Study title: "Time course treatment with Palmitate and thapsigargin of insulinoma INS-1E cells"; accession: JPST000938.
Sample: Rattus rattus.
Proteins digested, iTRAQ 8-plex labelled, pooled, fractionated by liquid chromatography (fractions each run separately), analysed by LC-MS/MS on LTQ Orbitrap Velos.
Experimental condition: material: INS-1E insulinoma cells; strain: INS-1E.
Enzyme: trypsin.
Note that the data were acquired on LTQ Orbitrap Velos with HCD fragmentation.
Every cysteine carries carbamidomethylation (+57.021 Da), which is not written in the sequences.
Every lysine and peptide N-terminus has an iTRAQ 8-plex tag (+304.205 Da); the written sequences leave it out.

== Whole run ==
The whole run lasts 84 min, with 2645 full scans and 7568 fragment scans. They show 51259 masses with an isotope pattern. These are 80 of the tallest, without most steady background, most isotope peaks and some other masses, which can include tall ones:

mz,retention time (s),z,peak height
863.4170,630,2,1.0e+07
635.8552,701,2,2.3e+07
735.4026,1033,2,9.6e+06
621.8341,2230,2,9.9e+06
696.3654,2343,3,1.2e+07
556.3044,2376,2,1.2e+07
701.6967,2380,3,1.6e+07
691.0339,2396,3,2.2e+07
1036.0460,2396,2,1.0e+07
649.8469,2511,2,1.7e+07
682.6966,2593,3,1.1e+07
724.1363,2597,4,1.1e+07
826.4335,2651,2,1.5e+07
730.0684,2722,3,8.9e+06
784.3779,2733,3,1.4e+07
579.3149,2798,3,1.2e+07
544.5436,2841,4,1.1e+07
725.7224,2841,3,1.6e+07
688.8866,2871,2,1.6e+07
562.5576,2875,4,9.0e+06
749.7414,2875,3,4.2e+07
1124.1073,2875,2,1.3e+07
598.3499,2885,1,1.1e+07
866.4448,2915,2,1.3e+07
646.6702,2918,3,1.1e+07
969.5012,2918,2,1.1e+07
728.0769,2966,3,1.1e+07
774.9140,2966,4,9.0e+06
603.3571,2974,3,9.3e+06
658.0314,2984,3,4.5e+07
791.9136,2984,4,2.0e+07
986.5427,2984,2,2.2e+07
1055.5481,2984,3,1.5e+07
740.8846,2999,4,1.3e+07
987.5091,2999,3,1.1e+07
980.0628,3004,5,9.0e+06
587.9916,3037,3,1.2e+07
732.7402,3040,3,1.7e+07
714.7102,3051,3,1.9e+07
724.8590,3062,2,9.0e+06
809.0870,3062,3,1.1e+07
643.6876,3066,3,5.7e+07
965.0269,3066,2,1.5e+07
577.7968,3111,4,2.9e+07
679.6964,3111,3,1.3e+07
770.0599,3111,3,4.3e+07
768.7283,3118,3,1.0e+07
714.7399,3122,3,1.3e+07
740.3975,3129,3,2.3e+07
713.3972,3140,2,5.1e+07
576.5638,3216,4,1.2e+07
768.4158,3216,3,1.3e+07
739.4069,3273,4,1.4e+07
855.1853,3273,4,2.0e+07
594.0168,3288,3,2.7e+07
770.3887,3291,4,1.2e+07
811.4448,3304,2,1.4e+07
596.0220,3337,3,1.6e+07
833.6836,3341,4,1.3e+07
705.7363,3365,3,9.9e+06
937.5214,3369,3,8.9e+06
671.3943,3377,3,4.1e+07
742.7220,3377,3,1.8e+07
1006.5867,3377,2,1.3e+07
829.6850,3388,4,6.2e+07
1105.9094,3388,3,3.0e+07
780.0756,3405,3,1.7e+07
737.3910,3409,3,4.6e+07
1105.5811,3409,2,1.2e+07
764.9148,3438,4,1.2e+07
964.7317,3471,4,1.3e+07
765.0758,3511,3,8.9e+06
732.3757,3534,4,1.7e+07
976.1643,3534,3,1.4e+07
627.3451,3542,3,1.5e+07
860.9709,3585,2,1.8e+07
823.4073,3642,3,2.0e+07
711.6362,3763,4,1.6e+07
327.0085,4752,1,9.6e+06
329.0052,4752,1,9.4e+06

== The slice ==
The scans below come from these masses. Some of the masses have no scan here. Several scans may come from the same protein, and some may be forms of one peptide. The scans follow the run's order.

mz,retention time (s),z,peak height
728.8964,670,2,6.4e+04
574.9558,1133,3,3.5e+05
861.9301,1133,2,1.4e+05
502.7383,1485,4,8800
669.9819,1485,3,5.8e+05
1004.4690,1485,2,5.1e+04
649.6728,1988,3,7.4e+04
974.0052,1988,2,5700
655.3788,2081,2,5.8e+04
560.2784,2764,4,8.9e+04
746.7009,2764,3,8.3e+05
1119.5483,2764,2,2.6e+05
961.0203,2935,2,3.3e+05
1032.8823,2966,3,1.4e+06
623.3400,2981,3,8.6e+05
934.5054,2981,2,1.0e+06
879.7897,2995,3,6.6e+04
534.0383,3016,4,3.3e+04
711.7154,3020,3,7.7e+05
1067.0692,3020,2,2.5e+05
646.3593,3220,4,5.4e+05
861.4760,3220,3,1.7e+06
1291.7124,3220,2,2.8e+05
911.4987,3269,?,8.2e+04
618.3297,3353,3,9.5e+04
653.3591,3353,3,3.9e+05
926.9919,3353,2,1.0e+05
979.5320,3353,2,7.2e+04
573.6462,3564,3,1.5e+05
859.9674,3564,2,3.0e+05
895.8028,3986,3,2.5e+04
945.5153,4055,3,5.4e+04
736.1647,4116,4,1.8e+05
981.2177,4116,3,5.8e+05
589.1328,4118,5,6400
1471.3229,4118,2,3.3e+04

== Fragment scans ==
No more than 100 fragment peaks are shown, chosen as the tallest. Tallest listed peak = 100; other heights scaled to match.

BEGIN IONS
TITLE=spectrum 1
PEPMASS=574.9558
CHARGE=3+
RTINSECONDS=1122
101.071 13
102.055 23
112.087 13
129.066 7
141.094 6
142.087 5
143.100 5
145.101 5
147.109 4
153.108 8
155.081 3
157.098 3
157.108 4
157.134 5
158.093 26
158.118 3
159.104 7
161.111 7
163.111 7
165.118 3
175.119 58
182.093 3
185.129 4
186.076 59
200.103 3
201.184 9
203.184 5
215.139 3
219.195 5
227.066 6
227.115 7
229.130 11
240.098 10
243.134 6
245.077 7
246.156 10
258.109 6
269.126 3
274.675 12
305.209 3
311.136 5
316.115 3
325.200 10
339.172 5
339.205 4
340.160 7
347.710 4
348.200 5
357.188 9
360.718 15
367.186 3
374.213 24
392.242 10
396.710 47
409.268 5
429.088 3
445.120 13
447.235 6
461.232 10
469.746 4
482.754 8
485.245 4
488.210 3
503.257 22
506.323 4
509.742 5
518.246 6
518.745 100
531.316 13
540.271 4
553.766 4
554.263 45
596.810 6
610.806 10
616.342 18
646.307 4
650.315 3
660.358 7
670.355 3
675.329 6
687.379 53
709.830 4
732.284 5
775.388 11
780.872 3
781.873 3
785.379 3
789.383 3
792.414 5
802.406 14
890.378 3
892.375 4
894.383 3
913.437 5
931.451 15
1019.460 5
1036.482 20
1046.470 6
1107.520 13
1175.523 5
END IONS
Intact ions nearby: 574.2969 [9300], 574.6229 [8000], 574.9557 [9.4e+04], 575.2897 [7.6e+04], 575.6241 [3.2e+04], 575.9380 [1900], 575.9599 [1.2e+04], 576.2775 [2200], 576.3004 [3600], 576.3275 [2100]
Interpretation: SREDEDALEQAR (very high)
Fragment ions:
- imm. Q, 101.071
- imm. E, 102.055
- imm. R-NH3, 112.087
- y1-H2O, 157.108
- int AL-CO, 157.134
- y1-NH3, 158.093
- y1, 175.119
- int AL, 185.129
- int QA, 200.103
- int LE-CO, 215.139
- int ED-H2O, 227.066
- y2-NH3, 229.130
- int EQ-H2O, 240.098
- int LE, 243.134
- int ED, 245.077
- y2, 246.156
- int EQ, 258.109
- b2++, 274.675
- intact tag, 305.209
- int EDA, 316.115
- y3-NH3, 357.188
- y3, 374.213
- b1, 392.242
- b4++, 396.710
- b5++, 461.232
- y4-H2O, 485.245
- y4, 503.257
- b6-H2O++, 509.742
- b6++, 518.745
- b2-NH3, 531.316
- b7++, 554.263
- b8++, 610.806
- y5, 616.342
- b3-NH3, 660.358
- y6-NH3, 670.355
- b9++, 675.329
- y6, 687.379
- b4-NH3, 775.388
- y7-NH3, 785.379
- b4, 792.414
- y7, 802.406
- y8-H2O, 913.437
- y8, 931.451
- b6-NH3, 1019.460
- b6, 1036.482
- y9, 1046.470
- b7, 1107.520
- y10, 1175.523

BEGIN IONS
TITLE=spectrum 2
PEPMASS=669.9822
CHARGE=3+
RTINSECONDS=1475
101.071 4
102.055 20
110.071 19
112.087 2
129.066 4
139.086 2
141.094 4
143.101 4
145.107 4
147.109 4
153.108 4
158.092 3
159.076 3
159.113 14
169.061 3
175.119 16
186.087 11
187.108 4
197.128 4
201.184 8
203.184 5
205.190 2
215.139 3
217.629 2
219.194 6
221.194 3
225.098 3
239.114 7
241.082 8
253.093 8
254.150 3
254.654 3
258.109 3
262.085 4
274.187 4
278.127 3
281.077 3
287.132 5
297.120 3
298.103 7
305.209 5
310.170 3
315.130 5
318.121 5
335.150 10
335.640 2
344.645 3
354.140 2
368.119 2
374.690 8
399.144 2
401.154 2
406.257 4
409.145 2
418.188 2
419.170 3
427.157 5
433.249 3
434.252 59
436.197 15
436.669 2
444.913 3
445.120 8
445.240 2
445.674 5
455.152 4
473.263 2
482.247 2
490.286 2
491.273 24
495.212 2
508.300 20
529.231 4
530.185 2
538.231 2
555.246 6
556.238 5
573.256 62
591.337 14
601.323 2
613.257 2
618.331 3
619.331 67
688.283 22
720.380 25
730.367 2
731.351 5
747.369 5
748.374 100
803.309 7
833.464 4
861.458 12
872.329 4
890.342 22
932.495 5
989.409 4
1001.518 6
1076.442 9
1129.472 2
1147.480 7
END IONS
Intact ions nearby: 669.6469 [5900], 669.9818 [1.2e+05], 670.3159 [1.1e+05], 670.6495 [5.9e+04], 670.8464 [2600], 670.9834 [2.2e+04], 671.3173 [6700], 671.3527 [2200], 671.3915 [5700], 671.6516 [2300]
Interpretation: EGQEIASVSDDHTCR (very high)
Fragment ions:
- imm. Q, 101.071
- imm. E, 102.055
- imm. H, 110.071
- imm. R-NH3, 112.087
- y1-NH3, 158.092
- int AS, 159.076
- int SV-CO, 159.113
- y1, 175.119
- int GQ, 186.087
- int SV, 187.108
- int DH-CO, 225.098
- int HT, 239.114
- int DH, 253.093
- int QE, 258.109
- int TC, 262.085
- y4-H2O++, 278.127
- y4++, 287.132
- int GQE-H2O, 297.120
- intact tag, 305.209
- int GQE, 315.130
- y2-NH3, 318.121
- y2, 335.150
- y5-H2O++, 335.640
- y5++, 344.645
- int DHT, 354.140
- int DDH, 368.119
- int HTC, 399.144
- a1, 406.257
- y3-H2O, 418.188
- y3-NH3, 419.170
- b1, 434.252
- y3, 436.197
- y7-H2O++, 436.669
- y7++, 445.674
- int SDDH, 455.152
- b2-H2O, 473.263
- b2, 491.273
- y8++, 495.212
- y4-H2O, 555.246
- y4, 573.256
- a3, 591.337
- b3-H2O, 601.323
- b3, 619.331
- y5, 688.283
- a4, 720.380
- b4-H2O, 730.367
- b4-NH3, 731.351
- b4, 748.374
- y6, 803.309
- a5, 833.464
- b5, 861.458
- y7-H2O, 872.329
- y7, 890.342
- b6, 932.495
- y8, 989.409
- b7-H2O, 1001.518
- y9, 1076.442
- y10-H2O, 1129.472
- y10, 1147.480

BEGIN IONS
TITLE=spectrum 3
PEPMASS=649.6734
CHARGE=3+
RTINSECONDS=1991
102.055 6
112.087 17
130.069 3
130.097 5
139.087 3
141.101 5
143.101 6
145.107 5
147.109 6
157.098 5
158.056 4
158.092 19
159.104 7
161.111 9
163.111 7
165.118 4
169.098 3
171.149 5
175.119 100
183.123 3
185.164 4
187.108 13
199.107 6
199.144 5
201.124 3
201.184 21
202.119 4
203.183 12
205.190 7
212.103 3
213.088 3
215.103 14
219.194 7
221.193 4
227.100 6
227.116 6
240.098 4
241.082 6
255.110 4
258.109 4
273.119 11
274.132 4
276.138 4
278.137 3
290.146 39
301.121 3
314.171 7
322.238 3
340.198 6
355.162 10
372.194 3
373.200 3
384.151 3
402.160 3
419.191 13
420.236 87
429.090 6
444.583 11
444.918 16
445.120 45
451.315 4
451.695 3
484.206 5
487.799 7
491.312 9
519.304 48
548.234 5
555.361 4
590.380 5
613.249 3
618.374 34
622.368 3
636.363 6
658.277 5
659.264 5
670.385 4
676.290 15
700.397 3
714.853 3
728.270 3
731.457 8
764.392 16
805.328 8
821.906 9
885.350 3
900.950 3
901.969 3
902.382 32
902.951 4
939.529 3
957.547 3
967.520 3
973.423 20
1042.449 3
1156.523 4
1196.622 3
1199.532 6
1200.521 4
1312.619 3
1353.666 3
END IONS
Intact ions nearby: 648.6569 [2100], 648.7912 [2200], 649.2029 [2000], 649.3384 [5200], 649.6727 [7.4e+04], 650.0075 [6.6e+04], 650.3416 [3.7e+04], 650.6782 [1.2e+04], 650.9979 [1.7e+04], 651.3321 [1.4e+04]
Interpretation: DVVLSRAPEQEEDR (very high)
Fragment ions:
- imm. E, 102.055
- imm. R-NH3, 112.087
- int AP-CO, 141.101
- y1-NH3, 158.092
- int AP, 169.098
- int VV-CO, 171.149
- y1, 175.119
- int PE-CO, 199.107
- int VV, 199.144
- int LS, 201.124
- int PE, 227.100
- int EQ-H2O, 240.098
- int EQ, 258.109
- y2-NH3, 273.119
- y2, 290.146
- int PEQ, 355.162
- y3-NH3, 402.160
- y3, 419.191
- b1, 420.236
- y7++, 451.695
- int PEQE, 484.206
- b6++, 487.799
- a2, 491.312
- b2, 519.304
- y4, 548.234
- a3, 590.380
- int PEQEE, 613.249
- b3, 618.374
- b9++, 636.363
- y5-H2O, 658.277
- y5-NH3, 659.264
- y5, 676.290
- b10++, 700.397
- y12++, 714.853
- int PEQEED, 728.270
- b4, 731.457
- y13++, 764.392
- y6, 805.328
- y7-NH3, 885.350
- y7, 902.382
- y8, 973.423
- y10-NH3, 1199.532
- y10-NH3 iso1, 1200.521
- y11-NH3, 1312.619

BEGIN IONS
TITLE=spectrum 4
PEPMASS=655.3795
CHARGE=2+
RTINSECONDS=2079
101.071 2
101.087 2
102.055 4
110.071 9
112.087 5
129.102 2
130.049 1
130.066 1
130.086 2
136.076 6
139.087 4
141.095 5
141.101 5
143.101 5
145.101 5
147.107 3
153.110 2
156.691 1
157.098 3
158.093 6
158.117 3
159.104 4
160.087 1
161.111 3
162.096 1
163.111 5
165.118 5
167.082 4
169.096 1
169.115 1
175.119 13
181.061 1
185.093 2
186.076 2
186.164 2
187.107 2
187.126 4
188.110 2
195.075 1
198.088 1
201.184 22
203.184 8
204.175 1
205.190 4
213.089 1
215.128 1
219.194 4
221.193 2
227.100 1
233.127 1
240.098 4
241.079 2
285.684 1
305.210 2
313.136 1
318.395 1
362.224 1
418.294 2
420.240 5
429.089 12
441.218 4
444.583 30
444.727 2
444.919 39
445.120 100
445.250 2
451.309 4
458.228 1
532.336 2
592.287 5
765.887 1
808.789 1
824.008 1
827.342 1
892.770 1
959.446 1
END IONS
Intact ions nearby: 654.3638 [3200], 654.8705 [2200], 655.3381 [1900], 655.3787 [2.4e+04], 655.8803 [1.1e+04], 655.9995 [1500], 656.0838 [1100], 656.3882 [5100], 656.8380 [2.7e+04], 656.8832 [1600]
Interpretation: unidentified

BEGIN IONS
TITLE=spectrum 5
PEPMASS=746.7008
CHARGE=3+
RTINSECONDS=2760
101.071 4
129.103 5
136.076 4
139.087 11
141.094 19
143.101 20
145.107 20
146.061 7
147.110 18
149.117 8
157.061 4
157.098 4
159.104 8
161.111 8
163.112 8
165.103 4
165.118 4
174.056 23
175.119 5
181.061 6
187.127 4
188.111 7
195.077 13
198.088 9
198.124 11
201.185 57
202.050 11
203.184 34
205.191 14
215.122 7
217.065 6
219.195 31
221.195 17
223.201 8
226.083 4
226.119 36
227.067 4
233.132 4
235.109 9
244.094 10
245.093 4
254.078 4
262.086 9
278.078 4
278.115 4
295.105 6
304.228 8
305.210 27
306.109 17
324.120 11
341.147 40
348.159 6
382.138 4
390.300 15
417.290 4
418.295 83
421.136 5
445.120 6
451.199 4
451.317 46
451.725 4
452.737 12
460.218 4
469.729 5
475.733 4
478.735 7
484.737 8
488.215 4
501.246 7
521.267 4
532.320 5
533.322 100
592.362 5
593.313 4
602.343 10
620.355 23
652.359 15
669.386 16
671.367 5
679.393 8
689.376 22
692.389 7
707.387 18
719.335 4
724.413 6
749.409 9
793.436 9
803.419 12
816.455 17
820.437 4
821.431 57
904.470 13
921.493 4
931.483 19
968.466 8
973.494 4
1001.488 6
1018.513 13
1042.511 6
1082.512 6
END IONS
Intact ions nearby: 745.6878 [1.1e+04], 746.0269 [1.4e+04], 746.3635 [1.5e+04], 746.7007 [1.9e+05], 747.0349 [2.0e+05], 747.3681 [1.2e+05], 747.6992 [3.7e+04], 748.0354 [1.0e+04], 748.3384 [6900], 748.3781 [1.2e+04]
Interpretation: IDSSNM[Oxidation]NPQDFW[Dioxidation]K (high)
Fragment ions:
- imm. Q, 101.071
- intact tag, 305.210
- int PQD, 341.147
- a1, 390.300
- b1, 418.295
- y1, 451.317
- int PQDF, 488.215
- y5-H2O++, 521.267
- b2, 533.322
- a3, 592.362
- b3-H2O, 602.343
- b3, 620.355
- y2-NH3, 652.359
- y2, 669.386
- a4, 679.393
- b4-H2O, 689.376
- b4, 707.387
- a5, 793.436
- b5-H2O, 803.419
- y3, 816.455
- b5, 821.431
- b6-CH4SO, 904.470
- y4, 931.483
- b6, 968.466
- b7-CH4SO, 1018.513
- y5-NH3, 1042.511
- b7, 1082.512

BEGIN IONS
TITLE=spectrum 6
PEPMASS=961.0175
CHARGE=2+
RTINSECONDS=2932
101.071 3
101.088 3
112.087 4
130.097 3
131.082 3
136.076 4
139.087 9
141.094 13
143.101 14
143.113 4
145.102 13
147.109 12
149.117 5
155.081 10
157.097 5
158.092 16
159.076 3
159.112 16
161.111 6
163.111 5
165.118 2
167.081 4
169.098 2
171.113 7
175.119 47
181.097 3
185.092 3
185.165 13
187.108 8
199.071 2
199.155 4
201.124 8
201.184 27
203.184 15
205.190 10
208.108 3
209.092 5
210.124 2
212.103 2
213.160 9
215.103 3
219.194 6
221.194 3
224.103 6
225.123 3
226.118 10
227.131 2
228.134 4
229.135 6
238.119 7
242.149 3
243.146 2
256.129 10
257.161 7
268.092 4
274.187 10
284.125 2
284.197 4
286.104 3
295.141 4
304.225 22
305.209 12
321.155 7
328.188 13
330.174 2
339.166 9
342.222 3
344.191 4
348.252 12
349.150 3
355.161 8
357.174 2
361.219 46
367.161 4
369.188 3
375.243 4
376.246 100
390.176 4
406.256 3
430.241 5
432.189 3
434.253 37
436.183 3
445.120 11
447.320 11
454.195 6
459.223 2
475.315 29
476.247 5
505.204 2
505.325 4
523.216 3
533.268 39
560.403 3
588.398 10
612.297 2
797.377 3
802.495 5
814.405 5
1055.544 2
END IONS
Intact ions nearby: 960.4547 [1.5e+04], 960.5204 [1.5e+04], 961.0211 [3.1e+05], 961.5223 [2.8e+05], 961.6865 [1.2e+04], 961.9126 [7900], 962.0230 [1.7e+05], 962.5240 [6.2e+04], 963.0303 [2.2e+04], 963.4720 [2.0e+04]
Interpretation: unidentified

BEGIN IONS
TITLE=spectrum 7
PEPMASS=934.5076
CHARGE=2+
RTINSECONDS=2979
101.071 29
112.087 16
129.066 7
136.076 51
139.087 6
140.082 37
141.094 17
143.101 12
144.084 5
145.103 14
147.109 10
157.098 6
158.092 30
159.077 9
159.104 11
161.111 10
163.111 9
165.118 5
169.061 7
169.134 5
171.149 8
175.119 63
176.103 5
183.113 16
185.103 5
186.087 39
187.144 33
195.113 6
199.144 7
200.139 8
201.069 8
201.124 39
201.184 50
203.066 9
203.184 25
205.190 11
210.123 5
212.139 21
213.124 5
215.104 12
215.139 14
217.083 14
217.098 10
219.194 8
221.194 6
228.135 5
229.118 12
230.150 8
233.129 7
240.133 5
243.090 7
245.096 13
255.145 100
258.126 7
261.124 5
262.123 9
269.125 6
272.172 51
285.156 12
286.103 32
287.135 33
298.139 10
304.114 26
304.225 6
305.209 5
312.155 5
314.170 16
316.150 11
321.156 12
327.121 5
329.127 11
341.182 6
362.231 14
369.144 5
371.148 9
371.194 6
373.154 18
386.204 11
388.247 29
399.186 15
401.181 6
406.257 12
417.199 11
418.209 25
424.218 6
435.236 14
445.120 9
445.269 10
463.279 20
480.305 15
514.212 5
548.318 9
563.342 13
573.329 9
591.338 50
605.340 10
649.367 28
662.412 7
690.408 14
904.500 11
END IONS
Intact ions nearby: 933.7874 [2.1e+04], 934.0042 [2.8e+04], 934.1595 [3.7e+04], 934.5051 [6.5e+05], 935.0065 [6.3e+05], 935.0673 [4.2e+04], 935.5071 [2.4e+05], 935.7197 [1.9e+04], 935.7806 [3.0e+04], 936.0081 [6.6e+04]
Interpretation: TGQVVDISDTIYPR (very high)
Fragment ions:
- imm. Q, 101.071
- imm. R-NH3, 112.087
- imm. Y, 136.076
- y1-NH3, 158.092
- y1, 175.119
- y2-NH3, 255.145
- y2, 272.172
- int GQV, 285.156
- int SDT-H2O, 286.103
- int DIS-H2O, 298.139
- int SDT, 304.114
- intact tag, 305.209
- int VVD, 314.170
- int DIS, 316.150
- b1, 406.257
- int ISDT, 417.199
- y3-NH3, 418.209
- y3, 435.236
- b2-H2O, 445.269
- b2, 463.279
- y4, 548.318
- a3, 563.342
- b3-H2O, 573.329
- b3, 591.338
- y5, 649.367
- a4, 662.412
- b4, 690.408
- b6, 904.500

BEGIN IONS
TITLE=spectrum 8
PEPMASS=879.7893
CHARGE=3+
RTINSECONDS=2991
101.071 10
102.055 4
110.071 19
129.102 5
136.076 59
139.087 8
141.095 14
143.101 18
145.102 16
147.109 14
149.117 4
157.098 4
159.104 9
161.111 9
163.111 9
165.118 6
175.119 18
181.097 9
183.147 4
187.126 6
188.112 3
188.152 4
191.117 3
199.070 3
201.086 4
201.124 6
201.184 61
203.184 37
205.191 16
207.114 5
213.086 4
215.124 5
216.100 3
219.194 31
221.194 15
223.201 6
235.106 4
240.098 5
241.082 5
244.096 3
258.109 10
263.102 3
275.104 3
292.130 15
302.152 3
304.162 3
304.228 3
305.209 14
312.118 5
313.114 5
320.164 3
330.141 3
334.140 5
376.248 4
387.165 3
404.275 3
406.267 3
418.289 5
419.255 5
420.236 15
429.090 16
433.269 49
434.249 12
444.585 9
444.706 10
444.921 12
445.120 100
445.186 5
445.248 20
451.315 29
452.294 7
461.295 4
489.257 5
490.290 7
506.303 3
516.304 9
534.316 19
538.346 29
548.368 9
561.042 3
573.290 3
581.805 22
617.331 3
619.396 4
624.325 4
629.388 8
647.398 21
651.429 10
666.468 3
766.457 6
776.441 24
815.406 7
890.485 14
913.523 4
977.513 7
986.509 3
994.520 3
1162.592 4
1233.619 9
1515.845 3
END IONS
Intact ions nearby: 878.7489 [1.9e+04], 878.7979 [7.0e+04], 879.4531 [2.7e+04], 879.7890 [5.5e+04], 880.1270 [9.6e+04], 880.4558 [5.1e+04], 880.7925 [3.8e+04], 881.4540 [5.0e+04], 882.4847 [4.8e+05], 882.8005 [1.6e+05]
Interpretation: QTIENSQGAYQEAFDISK (very high)
Fragment ions:
- imm. Q, 101.071
- imm. E, 102.055
- imm. Y, 136.076
- int GAY, 292.130
- intact tag, 305.209
- int NSQ, 330.141
- int AFD, 334.140
- int NSQG, 387.165
- b1, 433.269
- y1, 451.315
- b2-H2O, 516.304
- b2, 534.316
- y2, 538.346
- b3-H2O, 629.388
- b3, 647.398
- y3, 651.429
- y4, 766.457
- b4, 776.441
- b5, 890.485
- y5, 913.523
- b6, 977.513
- b8, 1162.592
- b9, 1233.619

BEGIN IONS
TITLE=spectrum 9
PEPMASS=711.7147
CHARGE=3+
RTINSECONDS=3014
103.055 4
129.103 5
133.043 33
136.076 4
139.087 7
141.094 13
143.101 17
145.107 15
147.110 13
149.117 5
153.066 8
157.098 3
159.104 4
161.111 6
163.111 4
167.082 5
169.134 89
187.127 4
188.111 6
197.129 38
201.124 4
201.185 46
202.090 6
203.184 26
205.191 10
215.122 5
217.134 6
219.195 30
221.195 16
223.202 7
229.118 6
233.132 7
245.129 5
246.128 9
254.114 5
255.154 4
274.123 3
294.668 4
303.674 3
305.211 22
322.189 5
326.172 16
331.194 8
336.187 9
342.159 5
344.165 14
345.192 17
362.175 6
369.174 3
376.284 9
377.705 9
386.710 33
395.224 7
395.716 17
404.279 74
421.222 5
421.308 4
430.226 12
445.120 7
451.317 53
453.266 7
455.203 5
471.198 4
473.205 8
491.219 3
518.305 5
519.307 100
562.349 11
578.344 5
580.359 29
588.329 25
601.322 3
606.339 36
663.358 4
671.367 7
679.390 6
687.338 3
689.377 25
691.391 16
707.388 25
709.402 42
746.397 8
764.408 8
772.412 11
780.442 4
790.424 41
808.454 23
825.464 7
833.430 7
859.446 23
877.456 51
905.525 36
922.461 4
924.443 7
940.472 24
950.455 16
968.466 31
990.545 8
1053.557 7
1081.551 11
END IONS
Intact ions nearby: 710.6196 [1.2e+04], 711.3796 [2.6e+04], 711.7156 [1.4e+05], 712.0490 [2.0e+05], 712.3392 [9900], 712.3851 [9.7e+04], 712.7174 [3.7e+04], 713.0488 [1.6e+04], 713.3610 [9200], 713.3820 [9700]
Interpretation: VDSTTCLFPVEEK (very high)
Fragment ions:
- imm. C(cam), 133.043
- int PV-CO, 169.134
- int PV, 197.129
- int VE-CO, 201.124
- int FP-CO, 217.134
- int VE, 229.118
- int FP, 245.129
- int CL-CO, 246.128
- int CL, 274.123
- intact tag, 305.211
- int PVE, 326.172
- a1, 376.284
- b1, 404.279
- y1, 451.317
- y5++, 453.266
- b2, 519.307
- y2-H2O, 562.349
- a3, 578.344
- y2, 580.359
- b3-H2O, 588.329
- b3, 606.339
- y8++, 663.358
- a4, 679.390
- b4-H2O, 689.377
- y3-H2O, 691.391
- b4, 707.388
- y3, 709.402
- y10++, 764.408
- b5-H2O, 790.424
- y5, 905.525
- a6, 940.472
- b6-H2O, 950.455
- b6, 968.466
- a7, 1053.557
- b7, 1081.551

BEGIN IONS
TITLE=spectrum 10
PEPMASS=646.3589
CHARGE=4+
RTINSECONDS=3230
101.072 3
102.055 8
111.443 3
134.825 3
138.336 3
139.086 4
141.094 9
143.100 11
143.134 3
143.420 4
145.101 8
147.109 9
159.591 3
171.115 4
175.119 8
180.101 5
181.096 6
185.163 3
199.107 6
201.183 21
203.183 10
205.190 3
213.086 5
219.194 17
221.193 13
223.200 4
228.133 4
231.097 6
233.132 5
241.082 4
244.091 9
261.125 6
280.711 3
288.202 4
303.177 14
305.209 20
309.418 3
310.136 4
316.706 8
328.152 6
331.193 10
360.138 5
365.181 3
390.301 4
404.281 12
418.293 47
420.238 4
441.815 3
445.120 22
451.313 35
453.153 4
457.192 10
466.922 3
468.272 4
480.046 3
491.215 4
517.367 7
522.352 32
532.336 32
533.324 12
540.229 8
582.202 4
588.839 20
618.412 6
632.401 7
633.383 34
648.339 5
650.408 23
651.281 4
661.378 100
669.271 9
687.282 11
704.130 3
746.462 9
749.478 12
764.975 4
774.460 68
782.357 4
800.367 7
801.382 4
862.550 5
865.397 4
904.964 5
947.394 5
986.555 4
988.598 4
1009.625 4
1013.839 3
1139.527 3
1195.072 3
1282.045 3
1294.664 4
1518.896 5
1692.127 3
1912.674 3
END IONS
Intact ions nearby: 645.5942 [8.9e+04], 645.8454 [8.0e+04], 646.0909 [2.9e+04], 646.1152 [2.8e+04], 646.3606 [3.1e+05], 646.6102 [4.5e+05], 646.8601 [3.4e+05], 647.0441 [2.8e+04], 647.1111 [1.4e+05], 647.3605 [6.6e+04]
Interpretation: INELPTEETEIM[Oxidation]IVQAK (very high)
Fragment ions:
- imm. Q, 101.072
- imm. E, 102.055
- int PT-CO, 171.115
- int PT-H2O, 181.096
- int PT, 199.107
- int TE-H2O, 213.086
- int VQ, 228.133
- int TE, 231.097
- int IM[Oxidation]-CO, 233.132
- int NE, 244.091
- int IM[Oxidation], 261.125
- intact tag, 305.209
- int PTE-H2O, 310.136
- int PTE, 328.152
- int TEE, 360.138
- a1, 390.301
- b1, 418.293
- y1, 451.313
- int PTEE, 457.192
- int TEIM[Oxidation], 491.215
- y2, 522.352
- b2, 532.336
- y3-H2O, 632.401
- a3, 633.383
- y3, 650.408
- b3, 661.378
- int PTEETE, 687.282
- a4, 746.462
- y4, 749.478
- b4, 774.460
- y5, 862.550

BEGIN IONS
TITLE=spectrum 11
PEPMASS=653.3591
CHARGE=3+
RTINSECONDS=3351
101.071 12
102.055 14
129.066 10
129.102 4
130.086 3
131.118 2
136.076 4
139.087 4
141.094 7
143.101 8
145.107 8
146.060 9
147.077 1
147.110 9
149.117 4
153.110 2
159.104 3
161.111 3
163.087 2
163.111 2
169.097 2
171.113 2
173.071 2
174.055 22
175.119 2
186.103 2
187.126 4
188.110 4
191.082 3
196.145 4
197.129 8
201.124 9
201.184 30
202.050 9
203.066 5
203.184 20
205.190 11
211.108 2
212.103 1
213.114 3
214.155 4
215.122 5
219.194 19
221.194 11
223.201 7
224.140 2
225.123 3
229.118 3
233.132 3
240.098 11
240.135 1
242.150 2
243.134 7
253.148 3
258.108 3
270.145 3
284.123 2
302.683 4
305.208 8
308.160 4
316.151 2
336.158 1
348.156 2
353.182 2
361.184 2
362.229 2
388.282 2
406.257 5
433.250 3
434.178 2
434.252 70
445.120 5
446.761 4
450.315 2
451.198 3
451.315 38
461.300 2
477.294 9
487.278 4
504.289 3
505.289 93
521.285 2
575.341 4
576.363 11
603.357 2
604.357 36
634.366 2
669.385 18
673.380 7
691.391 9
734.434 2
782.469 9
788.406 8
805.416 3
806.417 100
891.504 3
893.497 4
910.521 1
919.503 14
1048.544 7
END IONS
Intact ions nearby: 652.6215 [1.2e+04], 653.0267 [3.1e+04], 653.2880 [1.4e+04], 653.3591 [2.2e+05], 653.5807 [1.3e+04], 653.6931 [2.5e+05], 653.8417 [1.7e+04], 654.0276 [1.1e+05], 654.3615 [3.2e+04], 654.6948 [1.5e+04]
Interpretation: EAVSDLEQLW[Dioxidation]K (high)
Fragment ions:
- imm. Q, 101.071
- imm. E, 102.055
- int AV, 171.113
- int DL-CO, 201.124
- int SD, 203.066
- int QL-CO, 214.155
- int LE-H2O, 225.123
- int DL, 229.118
- int EQ-H2O, 240.098
- int QL, 242.150
- int LE, 243.134
- int EQ, 258.108
- intact tag, 305.208
- int SDL, 316.151
- a1, 406.257
- b1, 434.252
- y1, 451.315
- a2, 477.294
- b2-H2O, 487.278
- b2, 505.289
- a3, 576.363
- b3, 604.357
- y2, 669.385
- b4-H2O, 673.380
- b4, 691.391
- y3, 782.469
- b5-H2O, 788.406
- b5, 806.417
- a6, 891.504
- y4-NH3, 893.497
- y4, 910.521
- b6, 919.503
- b7, 1048.544

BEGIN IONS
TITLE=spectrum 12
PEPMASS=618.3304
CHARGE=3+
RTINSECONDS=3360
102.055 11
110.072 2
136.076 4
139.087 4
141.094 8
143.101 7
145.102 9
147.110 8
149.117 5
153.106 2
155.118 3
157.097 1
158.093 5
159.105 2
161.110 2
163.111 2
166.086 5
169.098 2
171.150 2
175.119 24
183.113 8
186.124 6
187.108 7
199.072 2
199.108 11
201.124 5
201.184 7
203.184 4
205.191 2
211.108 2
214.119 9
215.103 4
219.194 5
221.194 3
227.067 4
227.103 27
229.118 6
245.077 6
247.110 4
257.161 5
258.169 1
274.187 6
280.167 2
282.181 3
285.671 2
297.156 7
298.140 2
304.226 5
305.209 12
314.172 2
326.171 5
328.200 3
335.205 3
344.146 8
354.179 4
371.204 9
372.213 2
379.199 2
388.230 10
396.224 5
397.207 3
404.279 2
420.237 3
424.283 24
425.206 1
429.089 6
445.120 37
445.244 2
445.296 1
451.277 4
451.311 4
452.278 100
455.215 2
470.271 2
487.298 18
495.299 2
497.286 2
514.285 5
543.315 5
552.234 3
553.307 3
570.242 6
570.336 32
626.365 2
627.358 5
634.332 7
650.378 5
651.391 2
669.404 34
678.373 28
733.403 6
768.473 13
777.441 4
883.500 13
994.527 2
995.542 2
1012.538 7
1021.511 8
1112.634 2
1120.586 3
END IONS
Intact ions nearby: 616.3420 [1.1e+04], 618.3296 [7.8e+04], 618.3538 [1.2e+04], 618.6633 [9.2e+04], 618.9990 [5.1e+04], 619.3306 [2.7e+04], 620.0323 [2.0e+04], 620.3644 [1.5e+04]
Interpretation: FPEVEDVVM[Oxidation]VNVR (very high)
Fragment ions:
- imm. E, 102.055
- y1-NH3, 158.093
- y1, 175.119
- y2-NH3, 257.161
- y2, 274.187
- intact tag, 305.209
- int DVV, 314.172
- int PEV, 326.171
- int VED, 344.146
- y3-NH3, 371.204
- y3-NH3 iso1, 372.213
- y3, 388.230
- a1, 424.283
- int VVM[Oxidation]V, 445.244
- b1, 452.278
- int PEVE, 455.215
- y4-NH3, 470.271
- y4, 487.298
- int PEVED, 570.242
- y5-CH4SO, 570.336
- y5, 634.332
- a3, 650.378
- a3 iso1, 651.391
- y6-CH4SO, 669.404
- b3, 678.373
- y6, 733.403
- y7-CH4SO, 768.473
- b4, 777.441
- y8-CH4SO, 883.500
- y9-CH4SO, 1012.538
- b6, 1021.511
- b7, 1120.586

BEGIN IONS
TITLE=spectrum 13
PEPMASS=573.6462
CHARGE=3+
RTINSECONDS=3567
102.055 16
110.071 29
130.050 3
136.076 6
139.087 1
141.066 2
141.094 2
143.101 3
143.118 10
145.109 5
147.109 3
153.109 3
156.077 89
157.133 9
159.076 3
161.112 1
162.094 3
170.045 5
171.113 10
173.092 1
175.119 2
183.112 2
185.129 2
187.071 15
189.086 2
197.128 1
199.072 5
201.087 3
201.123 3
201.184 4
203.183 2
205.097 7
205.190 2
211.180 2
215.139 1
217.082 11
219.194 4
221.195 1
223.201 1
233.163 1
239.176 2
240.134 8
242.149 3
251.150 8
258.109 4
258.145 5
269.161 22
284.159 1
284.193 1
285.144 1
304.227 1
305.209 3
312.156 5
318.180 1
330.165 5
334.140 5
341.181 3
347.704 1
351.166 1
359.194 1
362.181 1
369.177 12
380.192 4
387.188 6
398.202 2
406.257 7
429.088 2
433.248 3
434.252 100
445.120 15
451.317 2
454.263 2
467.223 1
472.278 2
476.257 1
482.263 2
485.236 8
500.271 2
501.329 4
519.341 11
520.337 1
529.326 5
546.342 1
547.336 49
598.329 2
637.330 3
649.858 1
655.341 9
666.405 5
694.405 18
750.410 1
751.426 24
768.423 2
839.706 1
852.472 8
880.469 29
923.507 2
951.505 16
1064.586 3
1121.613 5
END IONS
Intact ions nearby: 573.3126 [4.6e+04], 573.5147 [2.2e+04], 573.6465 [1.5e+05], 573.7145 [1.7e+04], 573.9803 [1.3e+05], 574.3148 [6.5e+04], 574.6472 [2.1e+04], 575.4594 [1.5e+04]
Interpretation: EIFGEAIGLSELH (very high)
Fragment ions:
- imm. E, 102.055
- imm. H, 110.071
- int IG-CO, 143.118
- y1, 156.077
- int AI-CO, 157.133
- int GE-CO, 159.076
- int IG, 171.113
- int EA-CO, 173.092
- int LS-H2O, 183.112
- int AI, 185.129
- int GE, 187.071
- int SE-CO, 189.086
- int SE-H2O, 199.072
- int EA, 201.087
- int LS, 201.123
- int FG, 205.097
- int SE, 217.082
- int GLS-H2O, 240.134
- int AIG, 242.149
- y2-H2O, 251.150
- int GEA, 258.109
- int GLS, 258.145
- y2, 269.161
- int IGL, 284.193
- intact tag, 305.209
- int LSE-H2O, 312.156
- int IFG, 318.180
- int LSE, 330.165
- int FGE, 334.140
- y3-H2O, 380.192
- int GLSE, 387.188
- y3, 398.202
- a1, 406.257
- b1, 434.252
- y4-H2O, 467.223
- y4, 485.236
- a2, 519.341
- a2 iso1, 520.337
- b2-H2O, 529.326
- b2, 547.336
- y6-H2O, 637.330
- y6, 655.341
- a3, 666.405
- b3, 694.405
- y7-H2O, 750.410
- b4, 751.426
- y7, 768.423
- a5, 852.472
- b5, 880.469
- a6, 923.507
- b6, 951.505
- b7, 1064.586
- b8, 1121.613

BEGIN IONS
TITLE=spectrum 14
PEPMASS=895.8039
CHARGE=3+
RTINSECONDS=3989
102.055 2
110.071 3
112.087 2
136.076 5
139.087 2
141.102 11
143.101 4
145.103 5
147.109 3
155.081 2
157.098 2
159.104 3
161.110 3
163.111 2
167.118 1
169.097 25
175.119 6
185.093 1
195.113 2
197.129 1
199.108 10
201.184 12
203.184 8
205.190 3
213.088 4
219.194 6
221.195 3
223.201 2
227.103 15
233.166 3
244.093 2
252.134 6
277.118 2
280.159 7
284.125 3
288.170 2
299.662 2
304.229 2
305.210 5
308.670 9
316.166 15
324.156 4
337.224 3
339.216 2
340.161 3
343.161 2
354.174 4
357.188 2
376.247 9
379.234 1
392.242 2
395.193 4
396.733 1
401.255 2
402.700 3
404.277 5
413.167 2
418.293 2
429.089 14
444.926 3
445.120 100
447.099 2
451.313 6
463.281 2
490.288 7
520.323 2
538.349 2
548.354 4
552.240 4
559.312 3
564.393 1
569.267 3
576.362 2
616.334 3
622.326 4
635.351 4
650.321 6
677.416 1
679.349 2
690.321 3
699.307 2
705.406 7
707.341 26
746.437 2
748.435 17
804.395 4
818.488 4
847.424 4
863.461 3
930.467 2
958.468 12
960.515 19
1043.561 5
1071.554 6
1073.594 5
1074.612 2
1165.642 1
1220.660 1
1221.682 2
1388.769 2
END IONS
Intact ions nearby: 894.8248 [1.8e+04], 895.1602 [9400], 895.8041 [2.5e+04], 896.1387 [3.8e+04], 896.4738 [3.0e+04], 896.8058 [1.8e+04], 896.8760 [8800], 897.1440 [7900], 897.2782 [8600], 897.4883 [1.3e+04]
Interpretation: ANCGPPGLPEPAFLPDAERFLI (very high)
Fragment ions:
- imm. E, 102.055
- imm. R-NH3, 112.087
- int GPP, 252.134
- int PDA, 284.125
- intact tag, 305.210
- int PAF, 316.166
- int PEP, 324.156
- int AER, 357.188
- b1, 376.247
- int PEPA, 395.193
- int PDAE, 413.167
- b2, 490.288
- y4, 548.354
- int PDAER, 569.267
- a3, 622.326
- b3, 650.321
- a4, 679.349
- b4-NH3, 690.321
- b4, 707.341
- y6, 748.435
- b5, 804.395
- y7, 863.461
- a7, 930.467
- b7, 958.468
- y8, 960.515
- a8, 1043.561
- b8, 1071.554
- y9, 1073.594
- y9 iso1, 1074.612
- y10, 1220.660
- y10 iso1, 1221.682
- y12, 1388.769

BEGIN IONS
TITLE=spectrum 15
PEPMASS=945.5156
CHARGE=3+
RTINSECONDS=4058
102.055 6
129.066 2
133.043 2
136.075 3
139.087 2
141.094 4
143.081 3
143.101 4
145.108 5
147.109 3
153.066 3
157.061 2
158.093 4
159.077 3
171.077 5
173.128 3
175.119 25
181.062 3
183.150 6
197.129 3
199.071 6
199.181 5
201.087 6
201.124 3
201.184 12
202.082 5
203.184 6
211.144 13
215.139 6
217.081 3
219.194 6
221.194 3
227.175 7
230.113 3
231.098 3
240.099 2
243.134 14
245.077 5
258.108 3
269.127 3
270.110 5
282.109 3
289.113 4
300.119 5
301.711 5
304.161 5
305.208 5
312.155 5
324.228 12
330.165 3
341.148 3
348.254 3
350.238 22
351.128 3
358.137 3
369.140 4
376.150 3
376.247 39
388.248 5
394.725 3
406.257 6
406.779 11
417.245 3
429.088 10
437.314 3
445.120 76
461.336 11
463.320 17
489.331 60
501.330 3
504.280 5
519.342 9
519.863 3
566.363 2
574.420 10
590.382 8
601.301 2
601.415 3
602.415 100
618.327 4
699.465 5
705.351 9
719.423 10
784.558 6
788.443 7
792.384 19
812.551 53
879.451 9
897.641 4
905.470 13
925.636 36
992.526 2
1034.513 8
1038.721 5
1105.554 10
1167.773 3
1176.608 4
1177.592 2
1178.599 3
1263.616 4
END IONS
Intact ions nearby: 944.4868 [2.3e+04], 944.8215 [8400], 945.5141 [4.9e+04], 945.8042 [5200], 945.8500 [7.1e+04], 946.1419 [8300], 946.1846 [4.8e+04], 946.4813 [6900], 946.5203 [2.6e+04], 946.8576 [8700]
Interpretation: ALLPLLLESSTESAAEISSNSLER (very high)
Fragment ions:
- imm. E, 102.055
- int AA, 143.081
- y1-NH3, 158.093
- int SA, 159.077
- int IS-CO, 173.128
- y1, 175.119
- int LP-CO, 183.150
- int ES-H2O, 199.071
- int LL-CO, 199.181
- int AE, 201.087
- int IS, 201.124
- int SN, 202.082
- int LP, 211.144
- int LE-CO, 215.139
- int ES, 217.081
- int LL, 227.175
- int SAA, 230.113
- int TE, 231.098
- int LE, 243.134
- int SSN, 289.113
- y2, 304.161
- intact tag, 305.208
- int LES-H2O, 312.155
- int LLP, 324.228
- int LES, 330.165
- a1, 348.254
- int SSNS, 376.150
- b1, 376.247
- y3, 417.245
- int LLPL, 437.314
- a2, 461.336
- b2, 489.331
- y4, 504.280
- int PLLLE, 566.363
- a3, 574.420
- y5-NH3, 601.301
- b3, 602.415
- y5, 618.327
- b4, 699.465
- y6, 705.351
- a5, 784.558
- y7, 792.384
- b5, 812.551
- a6, 897.641
- y8, 905.470
- b6, 925.636
- y9, 1034.513
- b7, 1038.721
- y10, 1105.554
- b8, 1167.773
- y12, 1263.616

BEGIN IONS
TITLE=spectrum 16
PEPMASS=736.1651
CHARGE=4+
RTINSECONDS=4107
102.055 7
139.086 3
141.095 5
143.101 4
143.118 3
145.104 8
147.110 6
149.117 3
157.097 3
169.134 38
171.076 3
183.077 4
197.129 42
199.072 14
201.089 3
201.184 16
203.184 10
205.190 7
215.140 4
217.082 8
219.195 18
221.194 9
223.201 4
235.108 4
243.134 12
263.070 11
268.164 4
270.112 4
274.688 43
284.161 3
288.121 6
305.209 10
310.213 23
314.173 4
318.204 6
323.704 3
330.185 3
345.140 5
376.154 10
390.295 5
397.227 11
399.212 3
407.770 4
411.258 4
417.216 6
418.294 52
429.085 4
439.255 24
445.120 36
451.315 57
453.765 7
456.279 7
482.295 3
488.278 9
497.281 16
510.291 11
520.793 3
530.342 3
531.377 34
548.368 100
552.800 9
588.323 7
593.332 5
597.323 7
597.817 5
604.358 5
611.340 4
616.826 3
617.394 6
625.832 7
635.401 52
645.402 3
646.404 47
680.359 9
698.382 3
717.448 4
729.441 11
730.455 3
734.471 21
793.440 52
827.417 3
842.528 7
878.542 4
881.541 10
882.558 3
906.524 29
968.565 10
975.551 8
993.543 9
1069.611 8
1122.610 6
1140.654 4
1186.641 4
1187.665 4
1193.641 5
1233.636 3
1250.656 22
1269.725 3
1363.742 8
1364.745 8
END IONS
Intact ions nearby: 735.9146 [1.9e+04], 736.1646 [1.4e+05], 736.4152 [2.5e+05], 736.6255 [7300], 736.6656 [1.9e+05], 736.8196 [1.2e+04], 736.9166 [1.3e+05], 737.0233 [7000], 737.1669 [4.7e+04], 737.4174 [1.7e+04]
Interpretation: LIDM[Oxidation]LSEAGLPVIEATSFVSPK (very high)
Fragment ions:
- imm. E, 102.055
- int PV-CO, 169.134
- int EA-H2O, 183.077
- int PV, 197.129
- int SE-H2O, 199.072
- int EA, 201.089
- int IE-CO, 215.140
- int SE, 217.082
- int SF, 235.108
- int IE, 243.134
- int DM[Oxidation], 263.070
- int GLP, 268.164
- int SEA-H2O, 270.112
- y2++, 274.688
- int VSP, 284.161
- int SEA, 288.121
- intact tag, 305.209
- int LPV, 310.213
- int IEA, 314.173
- y3++, 318.204
- int SEAG, 345.140
- int IDM[Oxidation], 376.154
- a1, 390.295
- b1, 418.294
- int PVIE, 439.255
- y1, 451.315
- int PVIEA, 510.291
- b2, 531.377
- y2, 548.368
- int PVIEAT, 611.340
- y3-H2O, 617.394
- y3, 635.401
- b3, 646.404
- y4-NH3, 717.448
- b4-CH4SO, 729.441
- b4-CH4SO iso1, 730.455
- y4, 734.471
- b4, 793.440
- b5-CH4SO, 842.528
- a5, 878.542
- y5, 881.541
- y5 iso1, 882.558
- b5, 906.524
- y6, 968.565
- b6-H2O, 975.551
- b6, 993.543
- y7, 1069.611
- b7, 1122.610
- y8, 1140.654
- b8, 1193.641
- b9, 1250.656
- b10, 1363.742
- b10 iso1, 1364.745

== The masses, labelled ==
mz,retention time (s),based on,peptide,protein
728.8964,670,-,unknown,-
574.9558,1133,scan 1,SREDEDALEQAR,Brd4
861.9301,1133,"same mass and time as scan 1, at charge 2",SREDEDALEQAR,Brd4
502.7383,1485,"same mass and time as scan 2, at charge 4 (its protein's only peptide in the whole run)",EGQEIASVSDDHTCR,Nup37 (rests on one peptide)
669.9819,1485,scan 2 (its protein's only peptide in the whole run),EGQEIASVSDDHTCR,Nup37 (rests on one peptide)
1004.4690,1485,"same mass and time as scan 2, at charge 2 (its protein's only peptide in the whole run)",EGQEIASVSDDHTCR,Nup37 (rests on one peptide)
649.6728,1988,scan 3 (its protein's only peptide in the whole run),DVVLSRAPEQEEDR,Ttc7a (rests on one peptide)
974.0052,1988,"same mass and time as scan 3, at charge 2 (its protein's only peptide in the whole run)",DVVLSRAPEQEEDR,Ttc7a (rests on one peptide)
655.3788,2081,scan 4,unknown,-
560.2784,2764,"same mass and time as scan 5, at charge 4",IDSSNM[Oxidation]NPQDFW[Dioxidation]K,Plcl2
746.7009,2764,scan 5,IDSSNM[Oxidation]NPQDFW[Dioxidation]K,Plcl2
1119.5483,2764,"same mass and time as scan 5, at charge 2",IDSSNM[Oxidation]NPQDFW[Dioxidation]K,Plcl2
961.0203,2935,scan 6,unknown,-
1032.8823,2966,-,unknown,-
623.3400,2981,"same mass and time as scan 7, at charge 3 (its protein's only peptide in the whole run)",TGQVVDISDTIYPR,Xiap (rests on one peptide)
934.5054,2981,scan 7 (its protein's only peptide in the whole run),TGQVVDISDTIYPR,Xiap (rests on one peptide)
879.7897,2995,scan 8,QTIENSQGAYQEAFDISK,Ywhaq
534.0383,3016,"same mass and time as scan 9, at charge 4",VDSTTCLFPVEEK,Gfpt1
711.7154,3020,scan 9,VDSTTCLFPVEEK,Gfpt1
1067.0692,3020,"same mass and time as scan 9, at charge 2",VDSTTCLFPVEEK,Gfpt1
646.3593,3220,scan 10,INELPTEETEIM[Oxidation]IVQAK,Brd4
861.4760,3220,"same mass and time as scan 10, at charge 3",INELPTEETEIM[Oxidation]IVQAK,Brd4
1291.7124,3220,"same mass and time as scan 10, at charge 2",INELPTEETEIM[Oxidation]IVQAK,Brd4
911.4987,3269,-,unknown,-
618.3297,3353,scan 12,FPEVEDVVM[Oxidation]VNVR,Eif2s1
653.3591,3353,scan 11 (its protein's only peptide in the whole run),EAVSDLEQLW[Dioxidation]K,Srp72 (rests on one peptide)
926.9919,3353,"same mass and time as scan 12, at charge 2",FPEVEDVVM[Oxidation]VNVR,Eif2s1
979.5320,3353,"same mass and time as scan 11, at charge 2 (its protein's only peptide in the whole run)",EAVSDLEQLW[Dioxidation]K,Srp72 (rests on one peptide)
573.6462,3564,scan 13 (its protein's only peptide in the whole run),EIFGEAIGLSELH,Zcchc12 (rests on one peptide)
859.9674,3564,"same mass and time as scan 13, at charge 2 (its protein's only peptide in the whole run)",EIFGEAIGLSELH,Zcchc12 (rests on one peptide)
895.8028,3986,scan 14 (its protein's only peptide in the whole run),ANCGPPGLPEPAFLPDAERFLI,Cep170b (rests on one peptide)
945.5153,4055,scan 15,ALLPLLLESSTESAAEISSNSLER,Ubr4
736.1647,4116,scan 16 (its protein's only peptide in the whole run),LIDM[Oxidation]LSEAGLPVIEATSFVSPK,Hmgcl (rests on one peptide)
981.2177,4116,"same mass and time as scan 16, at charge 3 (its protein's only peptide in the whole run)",LIDM[Oxidation]LSEAGLPVIEATSFVSPK,Hmgcl (rests on one peptide)
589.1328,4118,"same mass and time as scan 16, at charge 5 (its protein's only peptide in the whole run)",LIDM[Oxidation]LSEAGLPVIEATSFVSPK,Hmgcl (rests on one peptide)
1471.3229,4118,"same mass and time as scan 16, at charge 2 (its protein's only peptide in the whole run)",LIDM[Oxidation]LSEAGLPVIEATSFVSPK,Hmgcl (rests on one peptide)

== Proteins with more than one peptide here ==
- Scans 1 and 10: 2 peptides of Bromodomain containing 4 (Brd4, D3ZGX8, Rattus norvegicus). These scans cover residues 410-426 and 1518-1529 of its 1619 residues.